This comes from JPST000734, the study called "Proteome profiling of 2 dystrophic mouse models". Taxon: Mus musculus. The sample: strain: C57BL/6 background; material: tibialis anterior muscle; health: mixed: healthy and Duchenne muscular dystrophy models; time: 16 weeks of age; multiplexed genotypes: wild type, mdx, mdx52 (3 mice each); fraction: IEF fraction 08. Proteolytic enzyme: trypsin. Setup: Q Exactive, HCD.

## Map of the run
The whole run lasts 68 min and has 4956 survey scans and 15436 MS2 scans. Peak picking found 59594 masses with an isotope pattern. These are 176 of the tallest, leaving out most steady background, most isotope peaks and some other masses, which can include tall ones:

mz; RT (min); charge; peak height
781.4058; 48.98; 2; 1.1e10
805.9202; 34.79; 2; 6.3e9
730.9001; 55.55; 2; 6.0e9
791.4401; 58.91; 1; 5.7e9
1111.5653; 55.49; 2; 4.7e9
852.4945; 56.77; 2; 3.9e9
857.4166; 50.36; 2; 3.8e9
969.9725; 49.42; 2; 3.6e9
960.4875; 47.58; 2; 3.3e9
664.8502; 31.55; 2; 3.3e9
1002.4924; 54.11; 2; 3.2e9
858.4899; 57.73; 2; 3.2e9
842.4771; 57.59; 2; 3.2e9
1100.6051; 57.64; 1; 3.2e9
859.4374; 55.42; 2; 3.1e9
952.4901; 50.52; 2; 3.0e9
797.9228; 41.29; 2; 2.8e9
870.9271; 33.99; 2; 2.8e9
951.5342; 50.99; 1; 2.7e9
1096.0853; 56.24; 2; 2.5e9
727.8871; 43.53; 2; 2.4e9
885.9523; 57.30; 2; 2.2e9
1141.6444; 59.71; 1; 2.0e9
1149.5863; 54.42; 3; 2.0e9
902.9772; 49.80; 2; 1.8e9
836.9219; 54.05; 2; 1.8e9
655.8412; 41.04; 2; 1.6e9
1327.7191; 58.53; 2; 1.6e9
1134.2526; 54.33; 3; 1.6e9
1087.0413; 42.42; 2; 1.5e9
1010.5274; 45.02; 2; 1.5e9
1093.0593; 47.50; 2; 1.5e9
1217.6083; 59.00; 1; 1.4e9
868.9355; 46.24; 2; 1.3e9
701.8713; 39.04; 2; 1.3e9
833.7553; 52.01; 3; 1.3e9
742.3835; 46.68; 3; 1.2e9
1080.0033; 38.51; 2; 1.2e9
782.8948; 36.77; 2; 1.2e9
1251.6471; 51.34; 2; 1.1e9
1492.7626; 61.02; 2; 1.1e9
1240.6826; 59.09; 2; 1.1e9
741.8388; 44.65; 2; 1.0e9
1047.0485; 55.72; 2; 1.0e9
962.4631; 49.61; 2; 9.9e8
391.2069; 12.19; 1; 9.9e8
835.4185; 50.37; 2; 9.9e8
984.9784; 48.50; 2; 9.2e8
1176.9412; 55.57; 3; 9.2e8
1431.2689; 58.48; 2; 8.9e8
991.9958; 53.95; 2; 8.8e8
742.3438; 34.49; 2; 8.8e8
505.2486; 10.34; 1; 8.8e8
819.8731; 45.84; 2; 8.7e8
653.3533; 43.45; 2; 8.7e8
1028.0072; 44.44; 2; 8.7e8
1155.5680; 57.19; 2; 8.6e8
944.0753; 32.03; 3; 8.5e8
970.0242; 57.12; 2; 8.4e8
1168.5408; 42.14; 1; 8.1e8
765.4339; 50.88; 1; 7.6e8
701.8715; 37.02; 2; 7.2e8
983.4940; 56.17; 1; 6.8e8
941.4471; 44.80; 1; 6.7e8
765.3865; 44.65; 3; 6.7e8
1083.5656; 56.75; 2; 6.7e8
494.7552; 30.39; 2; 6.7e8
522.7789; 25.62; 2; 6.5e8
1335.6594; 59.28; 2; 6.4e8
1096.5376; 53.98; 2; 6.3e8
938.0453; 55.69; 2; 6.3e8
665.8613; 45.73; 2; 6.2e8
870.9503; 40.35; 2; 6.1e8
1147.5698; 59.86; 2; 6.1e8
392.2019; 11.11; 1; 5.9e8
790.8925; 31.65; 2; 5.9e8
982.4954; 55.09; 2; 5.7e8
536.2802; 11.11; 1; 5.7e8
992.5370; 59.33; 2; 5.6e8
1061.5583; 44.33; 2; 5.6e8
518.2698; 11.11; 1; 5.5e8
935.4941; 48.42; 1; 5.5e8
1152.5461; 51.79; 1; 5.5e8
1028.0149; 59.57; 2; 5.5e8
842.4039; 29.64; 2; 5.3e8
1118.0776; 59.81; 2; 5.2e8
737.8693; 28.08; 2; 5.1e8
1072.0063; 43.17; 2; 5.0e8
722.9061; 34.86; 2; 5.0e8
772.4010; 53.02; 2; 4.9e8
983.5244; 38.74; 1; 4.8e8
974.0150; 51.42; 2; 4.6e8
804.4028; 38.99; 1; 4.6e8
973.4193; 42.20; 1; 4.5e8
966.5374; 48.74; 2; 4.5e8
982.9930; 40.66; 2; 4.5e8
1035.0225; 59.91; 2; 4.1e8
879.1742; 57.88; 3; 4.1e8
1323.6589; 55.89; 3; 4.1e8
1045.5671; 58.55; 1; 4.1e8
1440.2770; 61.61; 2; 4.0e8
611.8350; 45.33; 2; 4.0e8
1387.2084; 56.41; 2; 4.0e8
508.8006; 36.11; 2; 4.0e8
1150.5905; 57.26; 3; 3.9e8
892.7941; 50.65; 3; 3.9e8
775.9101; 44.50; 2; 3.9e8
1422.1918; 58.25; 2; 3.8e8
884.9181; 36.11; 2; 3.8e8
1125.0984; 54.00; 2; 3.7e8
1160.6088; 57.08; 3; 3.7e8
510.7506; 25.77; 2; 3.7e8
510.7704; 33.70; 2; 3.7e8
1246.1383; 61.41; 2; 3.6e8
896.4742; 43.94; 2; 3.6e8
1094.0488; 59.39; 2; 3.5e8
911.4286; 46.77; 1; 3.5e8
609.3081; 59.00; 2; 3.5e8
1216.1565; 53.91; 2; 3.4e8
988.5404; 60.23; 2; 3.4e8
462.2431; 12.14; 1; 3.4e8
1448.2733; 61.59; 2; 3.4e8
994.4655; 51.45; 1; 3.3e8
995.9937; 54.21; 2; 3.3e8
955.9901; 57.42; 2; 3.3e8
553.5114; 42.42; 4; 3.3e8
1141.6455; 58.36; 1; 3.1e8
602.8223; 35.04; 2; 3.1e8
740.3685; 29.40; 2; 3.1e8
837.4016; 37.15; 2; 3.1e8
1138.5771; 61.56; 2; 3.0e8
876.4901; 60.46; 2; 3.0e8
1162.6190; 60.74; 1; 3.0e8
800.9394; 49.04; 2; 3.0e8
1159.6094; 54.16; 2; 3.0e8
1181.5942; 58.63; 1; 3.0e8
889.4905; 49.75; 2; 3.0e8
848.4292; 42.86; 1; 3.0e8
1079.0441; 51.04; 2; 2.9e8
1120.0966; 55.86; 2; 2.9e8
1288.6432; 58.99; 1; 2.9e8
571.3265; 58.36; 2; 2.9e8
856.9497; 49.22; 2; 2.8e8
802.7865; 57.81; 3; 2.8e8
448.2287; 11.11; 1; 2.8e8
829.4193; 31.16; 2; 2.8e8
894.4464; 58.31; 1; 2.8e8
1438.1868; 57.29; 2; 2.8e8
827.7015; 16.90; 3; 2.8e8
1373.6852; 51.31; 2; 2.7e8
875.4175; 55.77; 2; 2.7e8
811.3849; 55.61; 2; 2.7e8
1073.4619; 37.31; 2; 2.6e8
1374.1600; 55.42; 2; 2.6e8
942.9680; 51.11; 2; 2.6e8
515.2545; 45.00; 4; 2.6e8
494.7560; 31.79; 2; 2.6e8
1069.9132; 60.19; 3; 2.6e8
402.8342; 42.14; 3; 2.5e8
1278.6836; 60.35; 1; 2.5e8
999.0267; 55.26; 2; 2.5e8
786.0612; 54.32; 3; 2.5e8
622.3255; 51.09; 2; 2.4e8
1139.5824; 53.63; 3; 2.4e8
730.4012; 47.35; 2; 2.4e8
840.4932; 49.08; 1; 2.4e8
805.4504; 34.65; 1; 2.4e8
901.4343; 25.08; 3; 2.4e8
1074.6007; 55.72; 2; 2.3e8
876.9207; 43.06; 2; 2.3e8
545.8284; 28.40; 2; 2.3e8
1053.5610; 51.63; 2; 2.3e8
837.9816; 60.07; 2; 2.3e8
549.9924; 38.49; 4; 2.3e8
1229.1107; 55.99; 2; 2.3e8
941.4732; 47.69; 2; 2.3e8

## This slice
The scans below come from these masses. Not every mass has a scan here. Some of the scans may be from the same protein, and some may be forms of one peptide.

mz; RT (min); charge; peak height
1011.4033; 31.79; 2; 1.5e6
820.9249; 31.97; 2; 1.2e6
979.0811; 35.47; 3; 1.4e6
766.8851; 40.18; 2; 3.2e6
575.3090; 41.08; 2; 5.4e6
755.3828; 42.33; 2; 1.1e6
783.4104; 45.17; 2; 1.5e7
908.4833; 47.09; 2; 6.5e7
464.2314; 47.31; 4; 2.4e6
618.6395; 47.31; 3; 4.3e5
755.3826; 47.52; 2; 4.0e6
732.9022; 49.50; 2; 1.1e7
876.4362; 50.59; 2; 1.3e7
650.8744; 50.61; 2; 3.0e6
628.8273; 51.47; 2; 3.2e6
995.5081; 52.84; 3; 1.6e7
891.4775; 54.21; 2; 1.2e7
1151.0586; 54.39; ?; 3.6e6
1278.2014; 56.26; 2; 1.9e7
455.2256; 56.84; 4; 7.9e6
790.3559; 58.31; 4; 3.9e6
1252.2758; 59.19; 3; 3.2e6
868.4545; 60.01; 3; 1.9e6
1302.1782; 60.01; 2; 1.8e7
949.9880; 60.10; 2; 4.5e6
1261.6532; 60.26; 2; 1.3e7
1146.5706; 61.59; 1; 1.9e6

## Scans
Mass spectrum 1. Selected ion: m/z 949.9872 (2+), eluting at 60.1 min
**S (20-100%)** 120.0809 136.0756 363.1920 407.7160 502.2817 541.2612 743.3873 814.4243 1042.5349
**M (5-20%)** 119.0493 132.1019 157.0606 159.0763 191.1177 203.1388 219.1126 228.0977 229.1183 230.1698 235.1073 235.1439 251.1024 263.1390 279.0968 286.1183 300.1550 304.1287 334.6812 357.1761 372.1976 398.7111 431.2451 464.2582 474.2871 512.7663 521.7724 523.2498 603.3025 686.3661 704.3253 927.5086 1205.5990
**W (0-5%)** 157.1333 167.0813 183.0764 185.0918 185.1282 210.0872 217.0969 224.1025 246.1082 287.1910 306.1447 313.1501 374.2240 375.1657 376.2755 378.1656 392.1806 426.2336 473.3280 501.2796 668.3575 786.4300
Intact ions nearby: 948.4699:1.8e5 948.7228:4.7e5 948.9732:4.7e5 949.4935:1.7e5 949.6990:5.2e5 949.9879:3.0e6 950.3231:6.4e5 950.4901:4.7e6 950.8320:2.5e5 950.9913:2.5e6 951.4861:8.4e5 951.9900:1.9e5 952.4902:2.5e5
Candidates:
* (tmt)-GSGAPSGALDYVAFSSAL (confidence 99%)
Identified fragments:
y1 +L: 132.1019
y2 +A: 203.1388
b1 +(tmt)-G: 287.1910
b2 +S: 374.2240
b3 +G: 431.2451
b4 +A: 502.2817
b6 +PS: 686.3661
b7 +G: 743.3873
b8 +A: 814.4243
b9 +L: 927.5086
b10 +D: 1042.5349
b11 +Y: 1205.5990
y2-H2O: 185.1282
b6-H2O: 668.3575
a4: 474.2871
a8: 786.4300
internal SA: 159.0763
internal PS-H2O: 167.0813
internal PS: 185.0918
internal AF-CO: 191.1177
internal FS-H2O: 217.0969
internal AF: 219.1126
internal SSA-H2O: 228.0977
internal LD: 229.1183
internal FS: 235.1073
internal YV-CO: 235.1439
internal SSA: 246.1082
internal DY-CO: 251.1024
internal YV: 263.1390
internal DY: 279.0968
internal ALD: 300.1550
internal AFS: 306.1447
internal SGAP: 313.1501
internal GALD: 357.1761
internal DYV: 378.1656
internal LDY: 392.1806
internal PSGAL: 426.2336
internal PSGALD: 541.2612
immonium F: 120.0809
immonium Y: 136.0756
intact tag: 230.1698

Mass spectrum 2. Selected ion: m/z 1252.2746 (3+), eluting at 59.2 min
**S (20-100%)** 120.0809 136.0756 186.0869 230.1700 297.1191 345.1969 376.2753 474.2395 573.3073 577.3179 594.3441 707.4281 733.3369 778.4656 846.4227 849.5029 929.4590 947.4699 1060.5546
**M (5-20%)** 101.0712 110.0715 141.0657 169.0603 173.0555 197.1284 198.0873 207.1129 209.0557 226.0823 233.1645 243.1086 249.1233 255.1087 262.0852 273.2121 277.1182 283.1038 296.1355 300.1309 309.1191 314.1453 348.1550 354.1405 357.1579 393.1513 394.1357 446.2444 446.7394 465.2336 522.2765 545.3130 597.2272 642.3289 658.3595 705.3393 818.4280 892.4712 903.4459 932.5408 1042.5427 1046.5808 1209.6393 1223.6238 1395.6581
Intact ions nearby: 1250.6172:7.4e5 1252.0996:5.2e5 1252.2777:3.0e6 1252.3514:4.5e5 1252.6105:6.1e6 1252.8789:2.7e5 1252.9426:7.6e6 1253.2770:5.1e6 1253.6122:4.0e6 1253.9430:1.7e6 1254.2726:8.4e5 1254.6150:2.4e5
Candidates:
* (tmt)-DEVC(cam)LTLYGDGAANQGQIFEAYNM(ox)AALW(diox)K(tmt) (confidence 90%)
Identified fragments:
y1 +K(tmt): 376.2753
y2 +W(diox): 594.3441
y3 +L: 707.4281
y4 +A: 778.4656
y5 +A: 849.5029
b1 +(tmt)-D: 345.1969
b2 +E: 474.2395
b3 +V: 573.3073
b4 +C(cam): 733.3369
b5 +L: 846.4227
b6 +T: 947.4699
b7 +L: 1060.5546
b8 +Y: 1223.6238
b10 +GD: 1395.6581
y2-NH3: 577.3179
y6-CH4SO: 932.5408
y7-CH4SO: 1046.5808
y8-CH4SO: 1209.6393
b6-H2O: 929.4590
b7-H2O: 1042.5427
a2: 446.2444
a3: 545.3130
a4: 705.3393
a5: 818.4280
internal GD: 173.0555
internal AN: 186.0869
internal NQ: 243.1086
internal FE-CO: 249.1233
internal NM(ox): 262.0852
internal FE: 277.1182
internal NQG: 300.1309
internal ANQ: 314.1453
internal FEA: 348.1550
immonium Q: 101.0712
immonium F: 120.0809
immonium Y: 136.0756
intact tag: 230.1700

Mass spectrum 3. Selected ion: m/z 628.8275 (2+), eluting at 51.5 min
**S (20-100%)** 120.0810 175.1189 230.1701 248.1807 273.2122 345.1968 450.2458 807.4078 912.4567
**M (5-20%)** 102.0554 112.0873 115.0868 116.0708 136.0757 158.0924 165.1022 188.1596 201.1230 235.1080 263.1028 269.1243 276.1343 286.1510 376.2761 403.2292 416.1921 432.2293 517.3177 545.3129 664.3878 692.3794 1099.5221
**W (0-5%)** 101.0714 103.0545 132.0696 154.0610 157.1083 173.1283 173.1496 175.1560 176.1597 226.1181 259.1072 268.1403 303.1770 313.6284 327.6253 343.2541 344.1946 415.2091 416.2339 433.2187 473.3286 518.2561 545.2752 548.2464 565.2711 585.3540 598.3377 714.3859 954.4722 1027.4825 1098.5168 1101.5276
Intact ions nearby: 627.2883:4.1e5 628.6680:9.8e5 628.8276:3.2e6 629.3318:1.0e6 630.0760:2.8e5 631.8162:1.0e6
Candidates:
* (tmt)-N(deam)SLFDFQR (confidence 99%)
Identified fragments:
y1 +R: 175.1189
y2 +Q: 303.1770
y3 +F: 450.2458
y4 +D: 565.2711
y7 +SLF: 912.4567
b1 +(tmt)-N(deam): 345.1968
b2 +S: 432.2293
b3 +L: 545.3129
b4 +F: 692.3794
b5 +D: 807.4078
b6 +F: 954.4722
y1-H2O: 157.1083
y1-NH3: 158.0924
y2-NH3: 286.1510
y3-NH3: 433.2187
y4-NH3: 548.2464
a3: 517.3177
a4: 664.3878
internal SL-CO: 173.1283
internal SL: 201.1230
internal FD-CO: 235.1080
internal FD: 263.1028
internal FQ: 276.1343
immonium Q: 101.0714
immonium R-NH3: 112.0873
immonium F: 120.0810
intact tag: 230.1701

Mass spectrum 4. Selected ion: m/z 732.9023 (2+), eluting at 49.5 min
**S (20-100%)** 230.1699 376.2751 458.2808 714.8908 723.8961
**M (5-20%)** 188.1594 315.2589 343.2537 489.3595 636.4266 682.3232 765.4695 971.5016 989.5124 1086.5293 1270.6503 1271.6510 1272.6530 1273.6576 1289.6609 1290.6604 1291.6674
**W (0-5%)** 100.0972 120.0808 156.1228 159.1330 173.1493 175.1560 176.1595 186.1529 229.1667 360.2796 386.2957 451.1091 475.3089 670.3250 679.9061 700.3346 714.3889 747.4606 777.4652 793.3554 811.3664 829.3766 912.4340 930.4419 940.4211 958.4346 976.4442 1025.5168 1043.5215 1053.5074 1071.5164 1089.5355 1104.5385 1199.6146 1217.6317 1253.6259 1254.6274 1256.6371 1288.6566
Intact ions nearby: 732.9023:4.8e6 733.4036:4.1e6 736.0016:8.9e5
Candidates:
* (tmt)-ERFEFLK(tmt), carrying a calcium ion in place of two protons (+37.947 Da) at an undetermined site (confidence 90%)
Identified fragments:
y1 +K(tmt): 376.2751
y2 +L: 489.3595
y3 +F: 636.4266
y4 +E: 765.4695
b3 +(tmt)-E(ca)RF: 700.3346
b4 +E: 829.3766
b5 +F: 976.4442
b6 +L: 1089.5355
y4-H2O: 747.4606
b3-H2O: 682.3232
b4-H2O: 811.3664
b5-H2O: 958.4346
b6-H2O: 1071.5164
parent-H2O++: 723.8961
immonium F: 120.0808
intact tag: 230.1699

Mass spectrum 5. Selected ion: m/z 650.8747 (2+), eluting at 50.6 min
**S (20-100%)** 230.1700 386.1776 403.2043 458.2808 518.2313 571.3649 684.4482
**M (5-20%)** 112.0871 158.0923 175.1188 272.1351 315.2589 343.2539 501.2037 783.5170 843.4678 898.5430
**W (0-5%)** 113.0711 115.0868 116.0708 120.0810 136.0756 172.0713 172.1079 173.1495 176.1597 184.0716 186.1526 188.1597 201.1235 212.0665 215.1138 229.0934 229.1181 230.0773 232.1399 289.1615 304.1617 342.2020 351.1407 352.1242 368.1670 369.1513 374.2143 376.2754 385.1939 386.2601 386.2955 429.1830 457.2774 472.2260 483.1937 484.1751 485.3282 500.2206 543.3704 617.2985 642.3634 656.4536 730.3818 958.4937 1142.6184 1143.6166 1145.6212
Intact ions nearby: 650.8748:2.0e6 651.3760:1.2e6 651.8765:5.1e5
Candidates:
* (tmt)-IDILVN(deam)NGGR (confidence 99%)
Identified fragments:
y1 +R: 175.1188
y2 +G: 232.1399
y3 +G: 289.1615
y4 +N: 403.2043
y5 +N(deam): 518.2313
y6 +V: 617.2985
y7 +L: 730.3818
y8 +I: 843.4678
y9 +D: 958.4937
b1 +(tmt)-I: 343.2539
b2 +D: 458.2808
b3 +I: 571.3649
b4 +L: 684.4482
b5 +V: 783.5170
b6 +N(deam): 898.5430
y1-NH3: 158.0923
y2-NH3: 215.1138
y3-NH3: 272.1351
y4-H2O: 385.1939
y4-NH3: 386.1776
y5-NH3: 501.2037
a1: 315.2589
a3: 543.3704
a4: 656.4536
parent-NH3++: 642.3634
internal NG: 172.0713
internal DI-CO: 201.1235
internal NGG: 229.0934
internal DI: 229.1181
internal N(deam)N: 230.0773
internal DIL: 342.2020
immonium R-NH3: 112.0871
intact tag: 230.1700

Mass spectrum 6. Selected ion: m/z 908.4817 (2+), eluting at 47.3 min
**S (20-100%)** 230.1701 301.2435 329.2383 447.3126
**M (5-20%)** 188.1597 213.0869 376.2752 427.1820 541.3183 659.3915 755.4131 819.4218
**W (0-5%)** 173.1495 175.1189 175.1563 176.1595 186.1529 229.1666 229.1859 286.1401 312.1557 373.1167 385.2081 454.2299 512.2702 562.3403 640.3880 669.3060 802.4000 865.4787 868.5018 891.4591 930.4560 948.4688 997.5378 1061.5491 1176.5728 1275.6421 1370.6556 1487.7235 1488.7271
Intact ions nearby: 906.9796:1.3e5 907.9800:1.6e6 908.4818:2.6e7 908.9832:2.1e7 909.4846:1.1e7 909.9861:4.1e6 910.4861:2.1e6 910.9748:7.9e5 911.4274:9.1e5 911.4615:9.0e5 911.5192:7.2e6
Candidates:
* (tmt)-VPDVDLEC(cam)PDAK(tmt) (confidence 99%)
Identified fragments:
y1 +K(tmt): 376.2752
y2 +A: 447.3126
y3 +D: 562.3403
y4 +P: 659.3915
y5 +C(cam): 819.4218
y6 +E: 948.4688
y7 +L: 1061.5491
y8 +D: 1176.5728
y9 +V: 1275.6421
y11 +PD: 1487.7235
b1 +(tmt)-V: 329.2383
b3 +PD: 541.3183
b4 +V: 640.3880
b5 +D: 755.4131
b6 +L: 868.5018
b7 +E: 997.5378
y5-NH3: 802.4000
y6-H2O: 930.4560
a1: 301.2435
internal PD: 213.0869
internal PDV: 312.1557
internal C(cam)PD: 373.1167
internal PDVD: 427.1820
internal PDVDLE: 669.3060
intact tag: 230.1701
y11 isotope: 1488.7271

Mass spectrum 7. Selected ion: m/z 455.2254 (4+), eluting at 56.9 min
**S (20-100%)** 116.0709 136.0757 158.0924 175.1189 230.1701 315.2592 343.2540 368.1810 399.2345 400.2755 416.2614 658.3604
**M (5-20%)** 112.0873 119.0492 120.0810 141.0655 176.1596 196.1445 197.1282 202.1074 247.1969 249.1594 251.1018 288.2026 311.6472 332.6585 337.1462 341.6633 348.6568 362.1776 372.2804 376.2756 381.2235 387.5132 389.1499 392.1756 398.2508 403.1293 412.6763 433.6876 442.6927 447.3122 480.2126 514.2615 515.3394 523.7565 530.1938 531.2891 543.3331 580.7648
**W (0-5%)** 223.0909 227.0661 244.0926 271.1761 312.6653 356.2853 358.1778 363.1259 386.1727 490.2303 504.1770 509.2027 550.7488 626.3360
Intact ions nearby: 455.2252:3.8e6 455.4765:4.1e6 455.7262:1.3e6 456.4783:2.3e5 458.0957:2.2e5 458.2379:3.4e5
Candidates:
* (tmt)-IGEEYISDLDQLR with a calcium ion in place of two protons (+37.947 Da) (unlocalised) (confidence 90%)
Identified fragments:
y1 +R: 175.1189
y2 +L: 288.2026
y3 +Q: 416.2614
y4 +D: 531.2891
y7++ +SD(ca)L: 442.6927
y9++ +YI: 580.7648
b1 +(tmt)-I: 343.2540
b2 +G: 400.2755
b4 +EE: 658.3604
y1-NH3: 158.0924
y2-NH3: 271.1761
y3-H2O: 398.2508
y3-NH3: 399.2345
y4-NH3: 514.2615
y7-H2O++: 433.6876
y8-H2O++: 490.2303
a1: 315.2592
a2: 372.2804
internal DQ: 244.0926
immonium R-NH3: 112.0873
immonium Y: 136.0757
intact tag: 230.1701

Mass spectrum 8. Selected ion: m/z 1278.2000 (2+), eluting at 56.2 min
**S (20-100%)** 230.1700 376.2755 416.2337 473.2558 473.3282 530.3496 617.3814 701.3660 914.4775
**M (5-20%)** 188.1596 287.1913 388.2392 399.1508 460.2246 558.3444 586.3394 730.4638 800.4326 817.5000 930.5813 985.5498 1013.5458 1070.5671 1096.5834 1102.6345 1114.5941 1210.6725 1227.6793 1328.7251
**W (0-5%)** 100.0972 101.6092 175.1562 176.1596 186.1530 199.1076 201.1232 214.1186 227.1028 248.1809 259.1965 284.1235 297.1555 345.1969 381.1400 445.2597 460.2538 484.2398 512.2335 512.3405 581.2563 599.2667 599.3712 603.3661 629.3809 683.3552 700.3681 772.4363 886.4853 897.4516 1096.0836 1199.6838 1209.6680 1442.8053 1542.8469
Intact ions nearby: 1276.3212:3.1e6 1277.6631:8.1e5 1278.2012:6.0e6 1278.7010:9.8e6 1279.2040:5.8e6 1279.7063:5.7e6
Candidates:
* (tmt)-GEGLDVNVTLPEGDISISGPK(tmt) (confidence 99%)
Identified fragments:
y1 +K(tmt): 376.2755
y2 +P: 473.3282
y3 +G: 530.3496
y4 +S: 617.3814
y5 +I: 730.4638
y6 +S: 817.5000
y7 +I: 930.5813
y9 +GD: 1102.6345
y11 +PE: 1328.7251
y13 +TL: 1542.8469
b1 +(tmt)-G: 287.1913
b2 +E: 416.2337
b3 +G: 473.2558
b4 +L: 586.3394
b5 +D: 701.3660
b6 +V: 800.4326
b7 +N: 914.4775
b8 +V: 1013.5458
b9 +T: 1114.5941
b10 +L: 1227.6793
y3-H2O: 512.3405
y4-H2O: 599.3712
b5-H2O: 683.3552
b7-NH3: 897.4516
b9-H2O: 1096.5834
b10-H2O: 1209.6680
a1: 259.1965
a2: 388.2392
a3: 445.2597
a4: 558.3444
a6: 772.4363
a7: 886.4853
a8: 985.5498
a10: 1199.6838
internal PE-CO: 199.1076
internal VT: 201.1232
internal VN: 214.1186
internal PE: 227.1028
internal PEG: 284.1235
internal PEGD: 399.1508
internal PEGDI: 512.2335
internal PEGDIS: 599.2667
intact tag: 230.1700
b10-H2O isotope: 1210.6725

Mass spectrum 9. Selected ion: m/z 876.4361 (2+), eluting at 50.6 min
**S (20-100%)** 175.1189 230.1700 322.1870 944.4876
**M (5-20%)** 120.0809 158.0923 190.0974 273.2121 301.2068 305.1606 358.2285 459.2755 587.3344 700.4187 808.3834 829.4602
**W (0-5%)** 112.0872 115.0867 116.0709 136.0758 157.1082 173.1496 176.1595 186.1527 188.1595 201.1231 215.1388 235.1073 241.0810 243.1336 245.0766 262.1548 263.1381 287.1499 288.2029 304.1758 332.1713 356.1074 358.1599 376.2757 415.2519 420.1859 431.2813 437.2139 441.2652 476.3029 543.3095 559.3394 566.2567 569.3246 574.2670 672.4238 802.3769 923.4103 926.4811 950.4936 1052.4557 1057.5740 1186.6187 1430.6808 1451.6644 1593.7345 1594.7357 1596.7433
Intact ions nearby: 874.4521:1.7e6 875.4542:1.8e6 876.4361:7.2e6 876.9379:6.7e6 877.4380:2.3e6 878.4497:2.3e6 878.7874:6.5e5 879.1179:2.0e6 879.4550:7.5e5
Candidates:
* (tmt)-AGTQIEN(deam)IEEDFR (confidence 99%)
Identified fragments:
y1 +R: 175.1189
y2 +F: 322.1870
y3 +D: 437.2139
y4 +E: 566.2567
y6 +IE: 808.3834
y7 +N(deam): 923.4103
y8 +E: 1052.4557
y12: 1451.6644
b1 +(tmt)-A: 301.2068
b2 +G: 358.2285
b3 +T: 459.2755
b4 +Q: 587.3344
b5 +I: 700.4187
b6 +E: 829.4602
b7 +N(deam): 944.4876
b8 +I: 1057.5740
b9 +E: 1186.6187
b11 +ED: 1430.6808
y1-H2O: 157.1082
y1-NH3: 158.0923
y2-H2O: 304.1758
y2-NH3: 305.1606
y3-NH3: 420.1859
y9-H2O++: 574.2670
b3-H2O: 441.2652
b4-H2O: 569.3246
b7-H2O: 926.4811
a1: 273.2121
a3: 431.2813
a4: 559.3394
a5: 672.4238
internal IE-CO: 215.1388
internal IE: 243.1336
internal EN(deam): 245.0766
internal IEN(deam): 358.1599
immonium R-NH3: 112.0872
immonium F: 120.0809
intact tag: 230.1700

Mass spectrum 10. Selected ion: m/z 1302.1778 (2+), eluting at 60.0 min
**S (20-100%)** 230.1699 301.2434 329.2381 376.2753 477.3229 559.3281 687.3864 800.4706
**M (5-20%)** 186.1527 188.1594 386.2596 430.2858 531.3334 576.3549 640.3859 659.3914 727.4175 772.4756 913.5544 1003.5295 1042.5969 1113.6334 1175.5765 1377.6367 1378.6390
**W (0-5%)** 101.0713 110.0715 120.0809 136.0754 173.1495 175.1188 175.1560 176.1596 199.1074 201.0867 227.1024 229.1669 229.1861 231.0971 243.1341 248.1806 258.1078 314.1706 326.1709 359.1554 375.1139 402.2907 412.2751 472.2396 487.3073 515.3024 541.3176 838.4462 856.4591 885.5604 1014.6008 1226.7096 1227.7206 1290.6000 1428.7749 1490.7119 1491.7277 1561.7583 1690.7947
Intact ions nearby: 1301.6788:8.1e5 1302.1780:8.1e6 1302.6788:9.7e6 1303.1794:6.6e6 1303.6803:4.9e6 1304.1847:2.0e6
Candidates:
* (tmt)-VTEQLIEAISN(deam)GDFESYTK(tmt) (confidence 99%)
Identified fragments:
y1 +K(tmt): 376.2753
y2 +T: 477.3229
y3 +Y: 640.3859
y4 +S: 727.4175
y5 +E: 856.4591
y6 +F: 1003.5295
y8 +GD: 1175.5765
y9 +N(deam): 1290.6000
y10 +S: 1377.6367
y11 +I: 1490.7119
y12 +A: 1561.7583
y13 +E: 1690.7947
b1 +(tmt)-V: 329.2381
b2 +T: 430.2858
b3 +E: 559.3281
b4 +Q: 687.3864
b5 +L: 800.4706
b6 +I: 913.5544
b7 +E: 1042.5969
b8 +A: 1113.6334
b9 +I: 1226.7096
b11 +SN(deam): 1428.7749
y5-H2O: 838.4462
b2-H2O: 412.2751
b3-H2O: 541.3176
a1: 301.2434
a2: 402.2907
a3: 531.3334
a4: 659.3914
a5: 772.4756
a6: 885.5604
a7: 1014.6008
internal EA: 201.0867
internal TE: 231.0971
internal IE: 243.1341
internal EQ: 258.1078
internal IEA: 314.1706
internal TEQ: 359.1554
internal SN(deam)GD: 375.1139
internal TEQL: 472.2396
immonium Q: 101.0713
immonium F: 120.0809
immonium Y: 136.0754
intact tag: 230.1699
b9 isotope: 1227.7206
y10 isotope: 1378.6390
y11 isotope: 1491.7277

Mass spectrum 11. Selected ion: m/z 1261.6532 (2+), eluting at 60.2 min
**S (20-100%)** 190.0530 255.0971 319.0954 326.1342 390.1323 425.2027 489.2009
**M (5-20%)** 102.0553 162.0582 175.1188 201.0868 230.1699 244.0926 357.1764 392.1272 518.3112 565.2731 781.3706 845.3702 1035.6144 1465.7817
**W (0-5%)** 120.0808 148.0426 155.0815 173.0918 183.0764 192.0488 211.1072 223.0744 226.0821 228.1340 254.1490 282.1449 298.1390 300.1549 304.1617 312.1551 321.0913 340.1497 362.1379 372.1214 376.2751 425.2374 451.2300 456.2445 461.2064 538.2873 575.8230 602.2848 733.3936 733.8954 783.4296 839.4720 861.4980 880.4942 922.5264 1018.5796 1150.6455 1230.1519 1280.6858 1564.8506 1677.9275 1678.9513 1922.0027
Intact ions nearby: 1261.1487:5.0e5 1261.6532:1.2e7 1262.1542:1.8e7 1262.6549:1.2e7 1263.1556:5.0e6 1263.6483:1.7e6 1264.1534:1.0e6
Candidates:
* (ac)-M(ox)EAVLNELVSVEDLK(tmt)NFER (confidence 99%)
Identified fragments:
y1 +R: 175.1188
y2 +E: 304.1617
y3 +F: 451.2300
y4 +N: 565.2731
y5 +K(tmt): 922.5264
y6 +L: 1035.6144
y7 +D: 1150.6455
y10 +SVE: 1465.7817
y10++: 733.3936
y11 +V: 1564.8506
y12 +L: 1677.9275
y12++: 839.4720
b1 +(ac)-M(ox): 190.0530
b2 +E: 319.0954
b3 +A: 390.1323
b4 +V: 489.2009
b5 +L: 602.2848
b7 +NE: 845.3702
y6-NH3: 1018.5796
b2-CH4SO: 255.0971
b3-CH4SO: 326.1342
b3-H2O: 372.1214
b4-CH4SO: 425.2027
b5-CH4SO: 538.2873
b7-CH4SO: 781.3706
a1: 162.0582
a3: 362.1379
a4: 461.2064
internal EA-CO: 173.0918
internal EA-H2O: 183.0764
internal EA: 201.0868
internal NE-H2O: 226.0821
internal LN: 228.1340
internal NE: 244.0926
internal EAV-H2O: 282.1449
internal EAV: 300.1549
internal LNE: 357.1764
internal VLNE: 456.2445
immonium E: 102.0553
immonium F: 120.0808
intact tag: 230.1699
y10++ isotope: 733.8954

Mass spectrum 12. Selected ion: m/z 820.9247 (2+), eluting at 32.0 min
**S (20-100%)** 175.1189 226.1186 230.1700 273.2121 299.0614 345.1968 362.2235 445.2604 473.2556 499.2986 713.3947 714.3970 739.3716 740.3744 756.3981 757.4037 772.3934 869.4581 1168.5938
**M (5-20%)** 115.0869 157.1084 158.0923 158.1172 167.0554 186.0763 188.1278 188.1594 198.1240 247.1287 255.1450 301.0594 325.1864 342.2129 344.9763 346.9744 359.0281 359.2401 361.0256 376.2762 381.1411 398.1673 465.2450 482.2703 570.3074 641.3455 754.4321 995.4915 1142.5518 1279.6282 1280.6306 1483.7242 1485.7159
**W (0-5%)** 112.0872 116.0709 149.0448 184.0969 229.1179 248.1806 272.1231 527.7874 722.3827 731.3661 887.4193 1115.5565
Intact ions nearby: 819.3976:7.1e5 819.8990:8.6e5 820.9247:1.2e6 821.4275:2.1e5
Candidates:
* (tmt)-DQPALDGSEPQVR (confidence 99%)
Identified fragments:
y1 +R: 175.1189
y4 +PQV: 499.2986
y7 +GSE: 772.3934
y8 +D: 887.4193
y11 +PAL: 1168.5938
b1 +(tmt)-D: 345.1968
b2 +Q: 473.2556
b3 +P: 570.3074
b4 +A: 641.3455
b5 +L: 754.4321
b6 +D: 869.4581
b9 +GSE: 1142.5518
y1-H2O: 157.1084
y1-NH3: 158.0923
y4-NH3: 482.2703
y12-NH3: 1279.6282
b8-H2O: 995.4915
a2: 445.2604
internal QP-CO: 198.1240
internal QP: 226.1186
internal LD: 229.1179
internal PQV: 325.1864
immonium R-NH3: 112.0872
intact tag: 230.1700
y12-NH3 isotope: 1280.6306

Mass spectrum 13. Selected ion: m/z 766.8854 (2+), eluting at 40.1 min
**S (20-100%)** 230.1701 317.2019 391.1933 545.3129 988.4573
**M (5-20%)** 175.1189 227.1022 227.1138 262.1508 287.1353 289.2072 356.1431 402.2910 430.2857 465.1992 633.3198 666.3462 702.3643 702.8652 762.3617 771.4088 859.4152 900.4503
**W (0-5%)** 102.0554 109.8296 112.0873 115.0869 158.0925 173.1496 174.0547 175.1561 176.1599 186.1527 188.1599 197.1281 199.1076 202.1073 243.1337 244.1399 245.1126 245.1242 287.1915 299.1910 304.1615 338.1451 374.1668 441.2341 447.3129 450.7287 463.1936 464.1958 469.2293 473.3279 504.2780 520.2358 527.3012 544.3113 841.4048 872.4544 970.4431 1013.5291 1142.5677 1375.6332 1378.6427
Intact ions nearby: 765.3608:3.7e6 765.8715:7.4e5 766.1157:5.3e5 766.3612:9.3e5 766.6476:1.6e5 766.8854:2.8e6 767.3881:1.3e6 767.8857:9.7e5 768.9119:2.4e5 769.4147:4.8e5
Candidates: none found

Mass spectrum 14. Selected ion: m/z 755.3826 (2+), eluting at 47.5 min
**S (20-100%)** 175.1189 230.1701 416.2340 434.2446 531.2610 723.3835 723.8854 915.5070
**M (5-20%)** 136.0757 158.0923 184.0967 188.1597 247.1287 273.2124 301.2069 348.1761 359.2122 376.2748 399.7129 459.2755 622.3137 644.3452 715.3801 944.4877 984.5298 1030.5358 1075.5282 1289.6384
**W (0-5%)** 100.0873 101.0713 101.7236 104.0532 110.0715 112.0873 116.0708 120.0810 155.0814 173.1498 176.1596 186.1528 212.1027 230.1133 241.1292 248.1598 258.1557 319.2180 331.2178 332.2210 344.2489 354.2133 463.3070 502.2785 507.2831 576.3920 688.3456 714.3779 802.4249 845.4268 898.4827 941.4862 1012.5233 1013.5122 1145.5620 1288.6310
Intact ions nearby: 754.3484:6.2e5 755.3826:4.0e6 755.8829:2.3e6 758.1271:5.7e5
Candidates:
* (tmt)-ADN(deam)LATQMLM(ox)R (confidence 85%)
* (tmt)-ADN(deam)LATQM(ox)LMR (confidence 15%)
Positional isomers that this scan does not fully resolve.
Identified fragments for the leading candidate:
y1 +R: 175.1189
b1 +(tmt)-A: 301.2069
b2 +D: 416.2340
b3 +N(deam): 531.2610
b4 +L: 644.3452
b5 +A: 715.3801
b7 +TQ: 944.4877
b8 +M: 1075.5282
y1-NH3: 158.0923
y2-CH4SO: 258.1557
y4-CH4SO: 502.2785
y7-CH4SO: 802.4249
y8-CH4SO: 915.5070
y9-CH4SO: 1030.5358
y10-CH4SO: 1145.5620
a1: 273.2124
parent-CH4SO++: 723.3835
immonium Q: 101.0713
immonium M: 104.0532
immonium R-NH3: 112.0873
intact tag: 230.1701
parent-CH4SO++ isotope: 723.8854

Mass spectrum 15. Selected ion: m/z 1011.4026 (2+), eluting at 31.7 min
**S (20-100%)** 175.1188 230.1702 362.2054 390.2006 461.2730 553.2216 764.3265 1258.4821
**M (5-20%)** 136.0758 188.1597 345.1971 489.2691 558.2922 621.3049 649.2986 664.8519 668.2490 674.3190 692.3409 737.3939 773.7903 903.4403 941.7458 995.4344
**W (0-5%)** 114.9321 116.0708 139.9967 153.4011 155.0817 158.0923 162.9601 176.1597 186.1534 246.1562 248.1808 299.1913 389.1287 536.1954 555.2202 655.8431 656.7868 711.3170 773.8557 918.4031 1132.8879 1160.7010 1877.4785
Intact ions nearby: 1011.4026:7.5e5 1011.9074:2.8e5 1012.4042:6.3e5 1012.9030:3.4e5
Candidates:
* (tmt)-C(cam)VC(cam)DPGYSGEDC(cam)SMR (confidence 99%)
Identified fragments:
y1 +R: 175.1188
y4 +C(cam)SM: 553.2216
y5 +D: 668.2490
y11: 1258.4821
b1 +(tmt)-C(cam): 390.2006
b2 +V: 489.2691
b3 +C(cam): 649.2986
b4 +D: 764.3265
b6 +PG: 918.4031
y1-NH3: 158.0923
y4-NH3: 536.1954
a1: 362.2054
a2: 461.2730
a3: 621.3049
internal PG: 155.0817
internal SGED: 389.1287
immonium Y: 136.0758
intact tag: 230.1702

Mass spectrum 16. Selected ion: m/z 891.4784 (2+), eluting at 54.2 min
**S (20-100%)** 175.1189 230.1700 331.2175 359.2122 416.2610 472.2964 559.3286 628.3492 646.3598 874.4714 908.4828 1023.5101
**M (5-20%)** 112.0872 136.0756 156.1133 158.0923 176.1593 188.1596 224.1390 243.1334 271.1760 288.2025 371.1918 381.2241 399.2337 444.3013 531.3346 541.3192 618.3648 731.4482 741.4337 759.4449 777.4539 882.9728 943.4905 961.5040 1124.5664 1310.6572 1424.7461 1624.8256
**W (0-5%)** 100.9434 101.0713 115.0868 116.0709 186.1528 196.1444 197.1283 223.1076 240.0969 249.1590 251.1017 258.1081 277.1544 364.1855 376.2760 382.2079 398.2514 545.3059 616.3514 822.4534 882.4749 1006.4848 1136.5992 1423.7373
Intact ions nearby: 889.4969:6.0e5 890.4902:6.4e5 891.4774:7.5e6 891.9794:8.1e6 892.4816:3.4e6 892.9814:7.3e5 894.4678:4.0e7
Candidates:
* (tmt)-ELSSLN(deam)SYLEQLR (confidence 99%)
Identified fragments:
y1 +R: 175.1189
y2 +L: 288.2025
y3 +Q: 416.2610
y4 +E: 545.3059
y7 +SYL: 908.4828
y8 +N(deam): 1023.5101
y9 +L: 1136.5992
y11 +SS: 1310.6572
y12 +L: 1423.7373
b1 +(tmt)-E: 359.2122
b2 +L: 472.2964
b3 +S: 559.3286
b4 +S: 646.3598
b5 +L: 759.4449
b6 +N(deam): 874.4714
b7 +S: 961.5040
b8 +Y: 1124.5664
y1-NH3: 158.0923
y2-NH3: 271.1760
y3-H2O: 398.2514
y3-NH3: 399.2337
y8-NH3: 1006.4848
b3-H2O: 541.3192
b4-H2O: 628.3492
b5-H2O: 741.4337
b7-H2O: 943.4905
a1: 331.2175
a2: 444.3013
a3: 531.3346
a4: 618.3648
a5: 731.4482
parent-H2O++: 882.4749
internal SY-CO: 223.1076
internal EQ-H2O: 240.0969
internal LE: 243.1334
internal YL-CO: 249.1590
internal SY: 251.1017
internal EQ: 258.1081
internal YL: 277.1544
internal SYL: 364.1855
internal LEQ: 371.1918
immonium Q: 101.0713
immonium R-NH3: 112.0872
immonium Y: 136.0756
intact tag: 230.1700
parent-H2O++ isotope: 882.9728

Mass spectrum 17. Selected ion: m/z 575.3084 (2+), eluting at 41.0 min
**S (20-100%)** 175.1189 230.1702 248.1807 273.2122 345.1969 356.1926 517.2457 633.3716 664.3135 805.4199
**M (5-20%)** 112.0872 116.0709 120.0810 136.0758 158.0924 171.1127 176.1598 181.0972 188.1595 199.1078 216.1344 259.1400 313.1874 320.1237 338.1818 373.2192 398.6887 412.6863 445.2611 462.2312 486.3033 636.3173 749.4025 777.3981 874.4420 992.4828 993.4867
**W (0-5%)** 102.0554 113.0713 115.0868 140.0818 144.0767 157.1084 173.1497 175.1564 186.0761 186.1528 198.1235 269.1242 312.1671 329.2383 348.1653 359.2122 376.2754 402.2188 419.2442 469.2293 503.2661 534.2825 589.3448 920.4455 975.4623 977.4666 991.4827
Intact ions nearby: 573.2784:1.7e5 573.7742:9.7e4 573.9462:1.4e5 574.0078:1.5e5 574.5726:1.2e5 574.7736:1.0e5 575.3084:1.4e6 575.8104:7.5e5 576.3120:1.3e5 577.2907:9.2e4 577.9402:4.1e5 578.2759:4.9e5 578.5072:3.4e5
Candidates:
* (tmt)-N(deam)GDFLPTR (confidence 99%)
Identified fragments:
y1 +R: 175.1189
y3 +PT: 373.2192
y4 +L: 486.3033
y5 +F: 633.3716
y7 +GD: 805.4199
b1 +(tmt)-N(deam): 345.1969
b2 +G: 402.2188
b3 +D: 517.2457
b4 +F: 664.3135
b5 +L: 777.3981
b6 +P: 874.4420
y1-H2O: 157.1084
y1-NH3: 158.0924
y2-NH3: 259.1400
y3-NH3: 356.1926
a4: 636.3173
a5: 749.4025
internal PT-CO: 171.1127
internal PT-H2O: 181.0972
internal PT: 199.1078
internal GDF: 320.1237
immonium R-NH3: 112.0872
immonium F: 120.0810
intact tag: 230.1702

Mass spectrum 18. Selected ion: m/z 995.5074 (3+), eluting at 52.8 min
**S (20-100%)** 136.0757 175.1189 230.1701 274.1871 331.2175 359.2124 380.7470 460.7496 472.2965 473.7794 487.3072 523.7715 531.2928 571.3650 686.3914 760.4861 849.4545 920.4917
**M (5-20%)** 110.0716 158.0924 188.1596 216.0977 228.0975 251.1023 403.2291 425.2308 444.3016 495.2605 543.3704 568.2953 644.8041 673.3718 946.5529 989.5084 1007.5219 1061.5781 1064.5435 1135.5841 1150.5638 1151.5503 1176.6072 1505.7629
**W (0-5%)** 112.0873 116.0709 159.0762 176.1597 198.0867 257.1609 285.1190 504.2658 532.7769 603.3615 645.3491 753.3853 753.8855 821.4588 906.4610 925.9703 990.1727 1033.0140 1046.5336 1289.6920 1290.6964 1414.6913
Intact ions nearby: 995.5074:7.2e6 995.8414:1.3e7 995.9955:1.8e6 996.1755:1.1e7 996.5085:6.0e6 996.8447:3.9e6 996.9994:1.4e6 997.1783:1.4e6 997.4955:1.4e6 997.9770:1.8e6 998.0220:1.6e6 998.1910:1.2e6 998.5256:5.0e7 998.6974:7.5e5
Candidates:
* (tmt)-ELVDYASGASSAVSELDDADK(tmt)EVR (confidence 99%)
Identified fragments:
y1 +R: 175.1189
y2 +V: 274.1871
y3 +E: 403.2291
y4 +K(tmt): 760.4861
y4++: 380.7470
y6 +AD: 946.5529
y6++: 473.7794
y7 +D: 1061.5781
y7++: 531.2928
y8 +D: 1176.6072
y9 +L: 1289.6920
y9++: 645.3491
y11 +SE: 1505.7629
y11++: 753.3853
y17++: 989.5084
y18++ +S: 1033.0140
b1 +(tmt)-E: 359.2124
b2 +L: 472.2965
b3 +V: 571.3650
b4 +D: 686.3914
b5 +Y: 849.4545
b6 +A: 920.4917
b7 +S: 1007.5219
b8 +G: 1064.5435
b9 +A: 1135.5841
y1-NH3: 158.0924
y2-NH3: 257.1609
b8-H2O: 1046.5336
a1: 331.2175
a2: 444.3016
a3: 543.3704
a5: 821.4588
internal AS: 159.0762
internal ASG-H2O: 198.0867
internal ASG: 216.0977
internal K(tmt)E: 487.3072
internal ADK(tmt)E: 673.3718
immonium R-NH3: 112.0873
immonium Y: 136.0757
intact tag: 230.1701
y11++ isotope: 753.8855
y9 isotope: 1290.6964

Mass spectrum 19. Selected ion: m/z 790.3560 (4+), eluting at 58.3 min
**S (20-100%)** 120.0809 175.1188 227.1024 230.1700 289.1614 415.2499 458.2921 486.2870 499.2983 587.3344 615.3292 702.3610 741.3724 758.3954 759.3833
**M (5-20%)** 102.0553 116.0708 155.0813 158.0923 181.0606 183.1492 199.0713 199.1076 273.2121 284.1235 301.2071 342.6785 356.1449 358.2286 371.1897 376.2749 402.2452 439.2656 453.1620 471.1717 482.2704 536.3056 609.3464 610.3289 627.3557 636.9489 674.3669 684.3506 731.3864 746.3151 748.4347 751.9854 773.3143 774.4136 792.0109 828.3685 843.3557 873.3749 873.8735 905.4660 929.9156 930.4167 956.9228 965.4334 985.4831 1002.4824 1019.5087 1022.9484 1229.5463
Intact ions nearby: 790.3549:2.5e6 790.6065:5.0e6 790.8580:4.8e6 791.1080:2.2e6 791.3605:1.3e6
Candidates:
* (tmt)-AGGAESGPEEDALSLGAEAC(cam)NFMQPLGGR plus a calcium ion in place of two protons (+37.947 Da), site not determined (confidence 90%)
Identified fragments:
y1 +R: 175.1188
y3 +GG: 289.1614
y4 +L: 402.2452
y5 +P: 499.2983
y6 +Q: 627.3557
y7 +M: 758.3954
y8 +F: 905.4660
y9 +N: 1019.5087
y14++: 773.3143
y16++ +SL: 873.3749
y17++ +L: 929.9156
y18++ +A: 965.4334
y19++ +D: 1022.9484
b1 +(tmt)-A: 301.2071
b2 +G: 358.2286
b3 +G: 415.2499
b4 +A: 486.2870
b5 +E: 615.3292
b6 +S: 702.3610
b7 +G: 759.3833
b9 +PE: 985.4831
b11 +ED: 1229.5463
y1-NH3: 158.0923
y5-NH3: 482.2704
y6-NH3: 610.3289
y7-NH3++: 371.1897
y9-NH3: 1002.4824
y18-NH3++: 956.9228
b6-H2O: 684.3506
b7-H2O: 741.3724
a1: 273.2121
a4: 458.2921
a5: 587.3344
a6: 674.3669
a7: 731.3864
internal GP: 155.0813
internal PE-CO: 199.1076
internal PE: 227.1024
internal GPE: 284.1235
internal PEE: 356.1449
internal PEED: 471.1717
immonium E: 102.0553
immonium F: 120.0809
intact tag: 230.1700
y16++ isotope: 873.8735
y17++ isotope: 930.4167

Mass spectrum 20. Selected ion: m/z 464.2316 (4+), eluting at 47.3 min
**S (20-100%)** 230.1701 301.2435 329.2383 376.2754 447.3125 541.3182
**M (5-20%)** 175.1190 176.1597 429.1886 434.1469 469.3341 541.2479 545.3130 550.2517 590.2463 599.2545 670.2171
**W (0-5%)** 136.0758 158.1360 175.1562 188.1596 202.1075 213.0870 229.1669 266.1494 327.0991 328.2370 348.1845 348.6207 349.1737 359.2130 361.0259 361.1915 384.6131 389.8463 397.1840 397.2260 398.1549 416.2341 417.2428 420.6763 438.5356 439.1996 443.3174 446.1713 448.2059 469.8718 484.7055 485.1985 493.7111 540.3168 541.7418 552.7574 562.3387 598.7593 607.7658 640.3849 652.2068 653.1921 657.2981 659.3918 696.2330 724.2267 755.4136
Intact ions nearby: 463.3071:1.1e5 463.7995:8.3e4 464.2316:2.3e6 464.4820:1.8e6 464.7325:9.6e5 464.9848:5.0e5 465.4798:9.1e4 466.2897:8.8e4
Compared with scan 6, this peptide measures about 37.95 Da heavier. The peaks in common include that scan's b1, b3, b4, b5, y1, y2, y3 and y4.
Candidates:
* (tmt)-VPDVDLEC(cam)PDAK(tmt) plus a calcium ion in place of two protons (+37.947 Da), site not determined (confidence 90%)
Identified fragments:
y1 +K(tmt): 376.2754
y2 +A: 447.3125
y3 +D: 562.3387
y4 +P: 659.3918
y6++ +E(ca)C(cam): 493.7111
y7++ +L: 550.2517
y8++ +D: 607.7658
y9++ +V: 657.2981
b1 +(tmt)-V: 329.2383
b3 +PD: 541.3182
b4 +V: 640.3849
b5 +D: 755.4136
y3-NH3: 545.3130
y6-H2O++: 484.7055
y6-NH3++: 485.1985
y7-H2O++: 541.2479
y7-NH3++: 541.7418
y8-H2O++: 598.7593
y8-NH3++: 599.2545
a1: 301.2435
internal PD: 213.0870
intact tag: 230.1701

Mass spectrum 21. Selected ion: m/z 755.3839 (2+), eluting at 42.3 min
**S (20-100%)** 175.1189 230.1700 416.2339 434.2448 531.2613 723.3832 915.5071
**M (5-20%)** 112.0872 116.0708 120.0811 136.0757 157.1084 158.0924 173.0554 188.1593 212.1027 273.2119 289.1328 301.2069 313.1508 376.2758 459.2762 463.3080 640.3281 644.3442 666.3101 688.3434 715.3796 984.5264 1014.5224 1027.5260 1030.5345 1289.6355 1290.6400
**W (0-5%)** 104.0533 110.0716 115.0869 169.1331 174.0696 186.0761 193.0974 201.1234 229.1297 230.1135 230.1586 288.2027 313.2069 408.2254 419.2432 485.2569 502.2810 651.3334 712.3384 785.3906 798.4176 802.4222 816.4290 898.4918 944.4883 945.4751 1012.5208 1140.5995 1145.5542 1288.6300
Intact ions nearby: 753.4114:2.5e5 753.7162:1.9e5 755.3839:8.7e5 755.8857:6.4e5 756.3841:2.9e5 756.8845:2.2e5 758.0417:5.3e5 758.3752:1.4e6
Same precursor as scan 14, but 5 min earlier. A modification may sit on another residue here, which would move the fragments between the two sites. Shared peaks include scan 14's b1, b2, b3, b4, b5, b7 and y1.
Candidates:
* (tmt)-ADN(deam)LATQM(ox)LMR (confidence 99%)
Identified fragments:
y1 +R: 175.1189
y3 +LM: 419.2432
b1 +(tmt)-A: 301.2069
b2 +D: 416.2339
b3 +N(deam): 531.2613
b4 +L: 644.3442
b5 +A: 715.3796
b6 +T: 816.4290
b7 +Q: 944.4883
y1-H2O: 157.1084
y1-NH3: 158.0924
y2-NH3: 289.1328
y4-CH4SO: 502.2810
y7-CH4SO: 802.4222
y8-CH4SO: 915.5071
y9-CH4SO: 1030.5345
y10-CH4SO: 1145.5542
b6-H2O: 798.4176
b8-CH4SO: 1027.5260
a1: 273.2119
parent-CH4SO++: 723.3832
internal TQ-H2O: 212.1027
internal TQ: 230.1135
immonium M: 104.0533
immonium R-NH3: 112.0872
intact tag: 230.1700

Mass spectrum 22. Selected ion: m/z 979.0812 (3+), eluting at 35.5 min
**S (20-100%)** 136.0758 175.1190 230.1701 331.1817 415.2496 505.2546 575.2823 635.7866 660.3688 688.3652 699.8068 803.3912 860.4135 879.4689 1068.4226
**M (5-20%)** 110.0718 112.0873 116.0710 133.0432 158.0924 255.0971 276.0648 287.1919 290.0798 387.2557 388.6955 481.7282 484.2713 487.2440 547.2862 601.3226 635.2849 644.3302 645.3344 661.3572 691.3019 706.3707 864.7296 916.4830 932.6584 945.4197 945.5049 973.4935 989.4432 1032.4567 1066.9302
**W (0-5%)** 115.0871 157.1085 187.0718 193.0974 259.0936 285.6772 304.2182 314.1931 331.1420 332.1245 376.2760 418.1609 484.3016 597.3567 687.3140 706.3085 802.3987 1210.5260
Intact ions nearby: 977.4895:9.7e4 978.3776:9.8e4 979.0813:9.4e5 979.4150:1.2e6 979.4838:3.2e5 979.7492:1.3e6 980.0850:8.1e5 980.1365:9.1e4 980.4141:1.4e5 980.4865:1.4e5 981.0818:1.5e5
Candidates:
* (tmt)-GQC(cam)LN(deam)GLC(cam)EC(cam)DEGYSGEDC(cam)GIRR (confidence 99%)
Identified fragments:
y1 +R: 175.1190
y5: 661.3572
y5++: 331.1817
y6++ +D: 388.6955
y8++ +GE: 481.7282
y11++ +GYS: 635.2849
y12++ +E: 699.8068
y18++: 1066.9302
b1 +(tmt)-G: 287.1919
b2 +Q: 415.2496
b3 +C(cam): 575.2823
b4 +L: 688.3652
b5 +N(deam): 803.3912
b6 +G: 860.4135
b7 +L: 973.4935
y1-H2O: 157.1085
y1-NH3: 158.0924
y2-NH3: 314.1931
y4-NH3: 484.3016
y5-NH3: 644.3302
y8-NH3: 945.4197
y9-NH3: 1032.4567
a2: 387.2557
a3: 547.2862
a4: 660.3688
a7: 945.5049
internal EG: 187.0718
internal C(cam)D: 276.0648
internal C(cam)E: 290.0798
internal GLC(cam): 331.1420
internal C(cam)GIR: 487.2440
immonium R-NH3: 112.0873
immonium C(cam): 133.0432
immonium Y: 136.0758
intact tag: 230.1701

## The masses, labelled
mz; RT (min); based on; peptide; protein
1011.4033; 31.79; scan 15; (tmt)-C(cam)VC(cam)DPGYSGEDC(cam)SMR; Tnxb
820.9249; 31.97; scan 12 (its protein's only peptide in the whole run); (tmt)-DQPALDGSEPQVR; Dph7 (rests on one peptide)
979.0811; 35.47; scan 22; (tmt)-GQC(cam)LN(deam)GLC(cam)EC(cam)DEGYSGEDC(cam)GIRR; Tnxb
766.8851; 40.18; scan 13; not assigned; -
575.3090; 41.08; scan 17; (tmt)-N(deam)GDFLPTR; Psmd4
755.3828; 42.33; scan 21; (tmt)-ADN(deam)LATQM(ox)LMR; Srl
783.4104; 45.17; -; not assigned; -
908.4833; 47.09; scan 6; (tmt)-VPDVDLEC(cam)PDAK(tmt); Ahnak
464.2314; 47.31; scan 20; (tmt)-VPDVDLEC(cam)PDAK(tmt) with a calcium ion in place of two protons (+37.947 Da); the site is not settled; Ahnak
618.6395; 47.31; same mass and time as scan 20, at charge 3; (tmt)-VPDVDLEC(cam)PDAK(tmt) with a calcium ion in place of two protons (+37.947 Da) (unlocalised); Ahnak
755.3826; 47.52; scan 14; (tmt)-ADN(deam)LATQMLM(ox)R (site uncertain); Srl
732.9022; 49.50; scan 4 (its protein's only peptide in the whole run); (tmt)-ERFEFLK(tmt) and a calcium ion in place of two protons (+37.947 Da), position not fixed by the fragments; Aco1 (rests on one peptide)
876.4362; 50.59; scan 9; (tmt)-AGTQIEN(deam)IEEDFR; Actn3 (or a close relative)
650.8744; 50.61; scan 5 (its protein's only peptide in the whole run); (tmt)-IDILVN(deam)NGGR; Dhrs7 (rests on one peptide)
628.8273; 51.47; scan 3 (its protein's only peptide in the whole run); (tmt)-N(deam)SLFDFQR; Fga (rests on one peptide)
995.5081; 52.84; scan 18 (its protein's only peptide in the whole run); (tmt)-ELVDYASGASSAVSELDDADK(tmt)EVR; Uncharacterized protein C4orf54 homolog (E0CYV9) (rests on one peptide)
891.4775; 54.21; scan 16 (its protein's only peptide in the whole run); (tmt)-ELSSLN(deam)SYLEQLR; Trim72 (rests on one peptide)
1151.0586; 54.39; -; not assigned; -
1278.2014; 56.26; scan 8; (tmt)-GEGLDVNVTLPEGDISISGPK(tmt); Ahnak
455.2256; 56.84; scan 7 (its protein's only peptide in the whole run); (tmt)-IGEEYISDLDQLR and a calcium ion in place of two protons (+37.947 Da), position not fixed by the fragments; PYGM of Oryctolagus cuniculus, a contaminant (rests on one peptide)
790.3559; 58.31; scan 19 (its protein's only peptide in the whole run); (tmt)-AGGAESGPEEDALSLGAEAC(cam)NFMQPLGGR and a calcium ion in place of two protons (+37.947 Da), position not fixed by the fragments; Synpo2l (rests on one peptide)
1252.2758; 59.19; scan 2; (tmt)-DEVC(cam)LTLYGDGAANQGQIFEAYNM(ox)AALW(diox)K(tmt); Pdha1
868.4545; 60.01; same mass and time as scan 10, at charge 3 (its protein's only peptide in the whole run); (tmt)-VTEQLIEAISN(deam)GDFESYTK(tmt); Camk2a (rests on one peptide)
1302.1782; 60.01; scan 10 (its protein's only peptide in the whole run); (tmt)-VTEQLIEAISN(deam)GDFESYTK(tmt); Camk2a (rests on one peptide)
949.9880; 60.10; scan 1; (tmt)-GSGAPSGALDYVAFSSAL; Actn3
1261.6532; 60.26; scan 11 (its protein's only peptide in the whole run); (ac)-M(ox)EAVLNELVSVEDLK(tmt)NFER; Fis1 (rests on one peptide)
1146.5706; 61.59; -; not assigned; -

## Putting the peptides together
- Scans 1 and 9: 2 peptides of Alpha-actinin-3 (Actn3, O88990). These scans cover residues 61-73 and 877-894 of its 900 residues. 1 of the peptides could also come from a close relative.
- Scans 6, 8 and 20: 2 peptides of AHNAK nucleoprotein (Ahnak, E9Q616). These scans cover residues 644-664 and 1938-1949 of its 5656 residues.
- Scans 15 and 22: 2 peptides of Tenascin XB (Tnxb, A0A5F8MPH8). These scans cover residues 313-327 and 554-576 of its 4356 residues.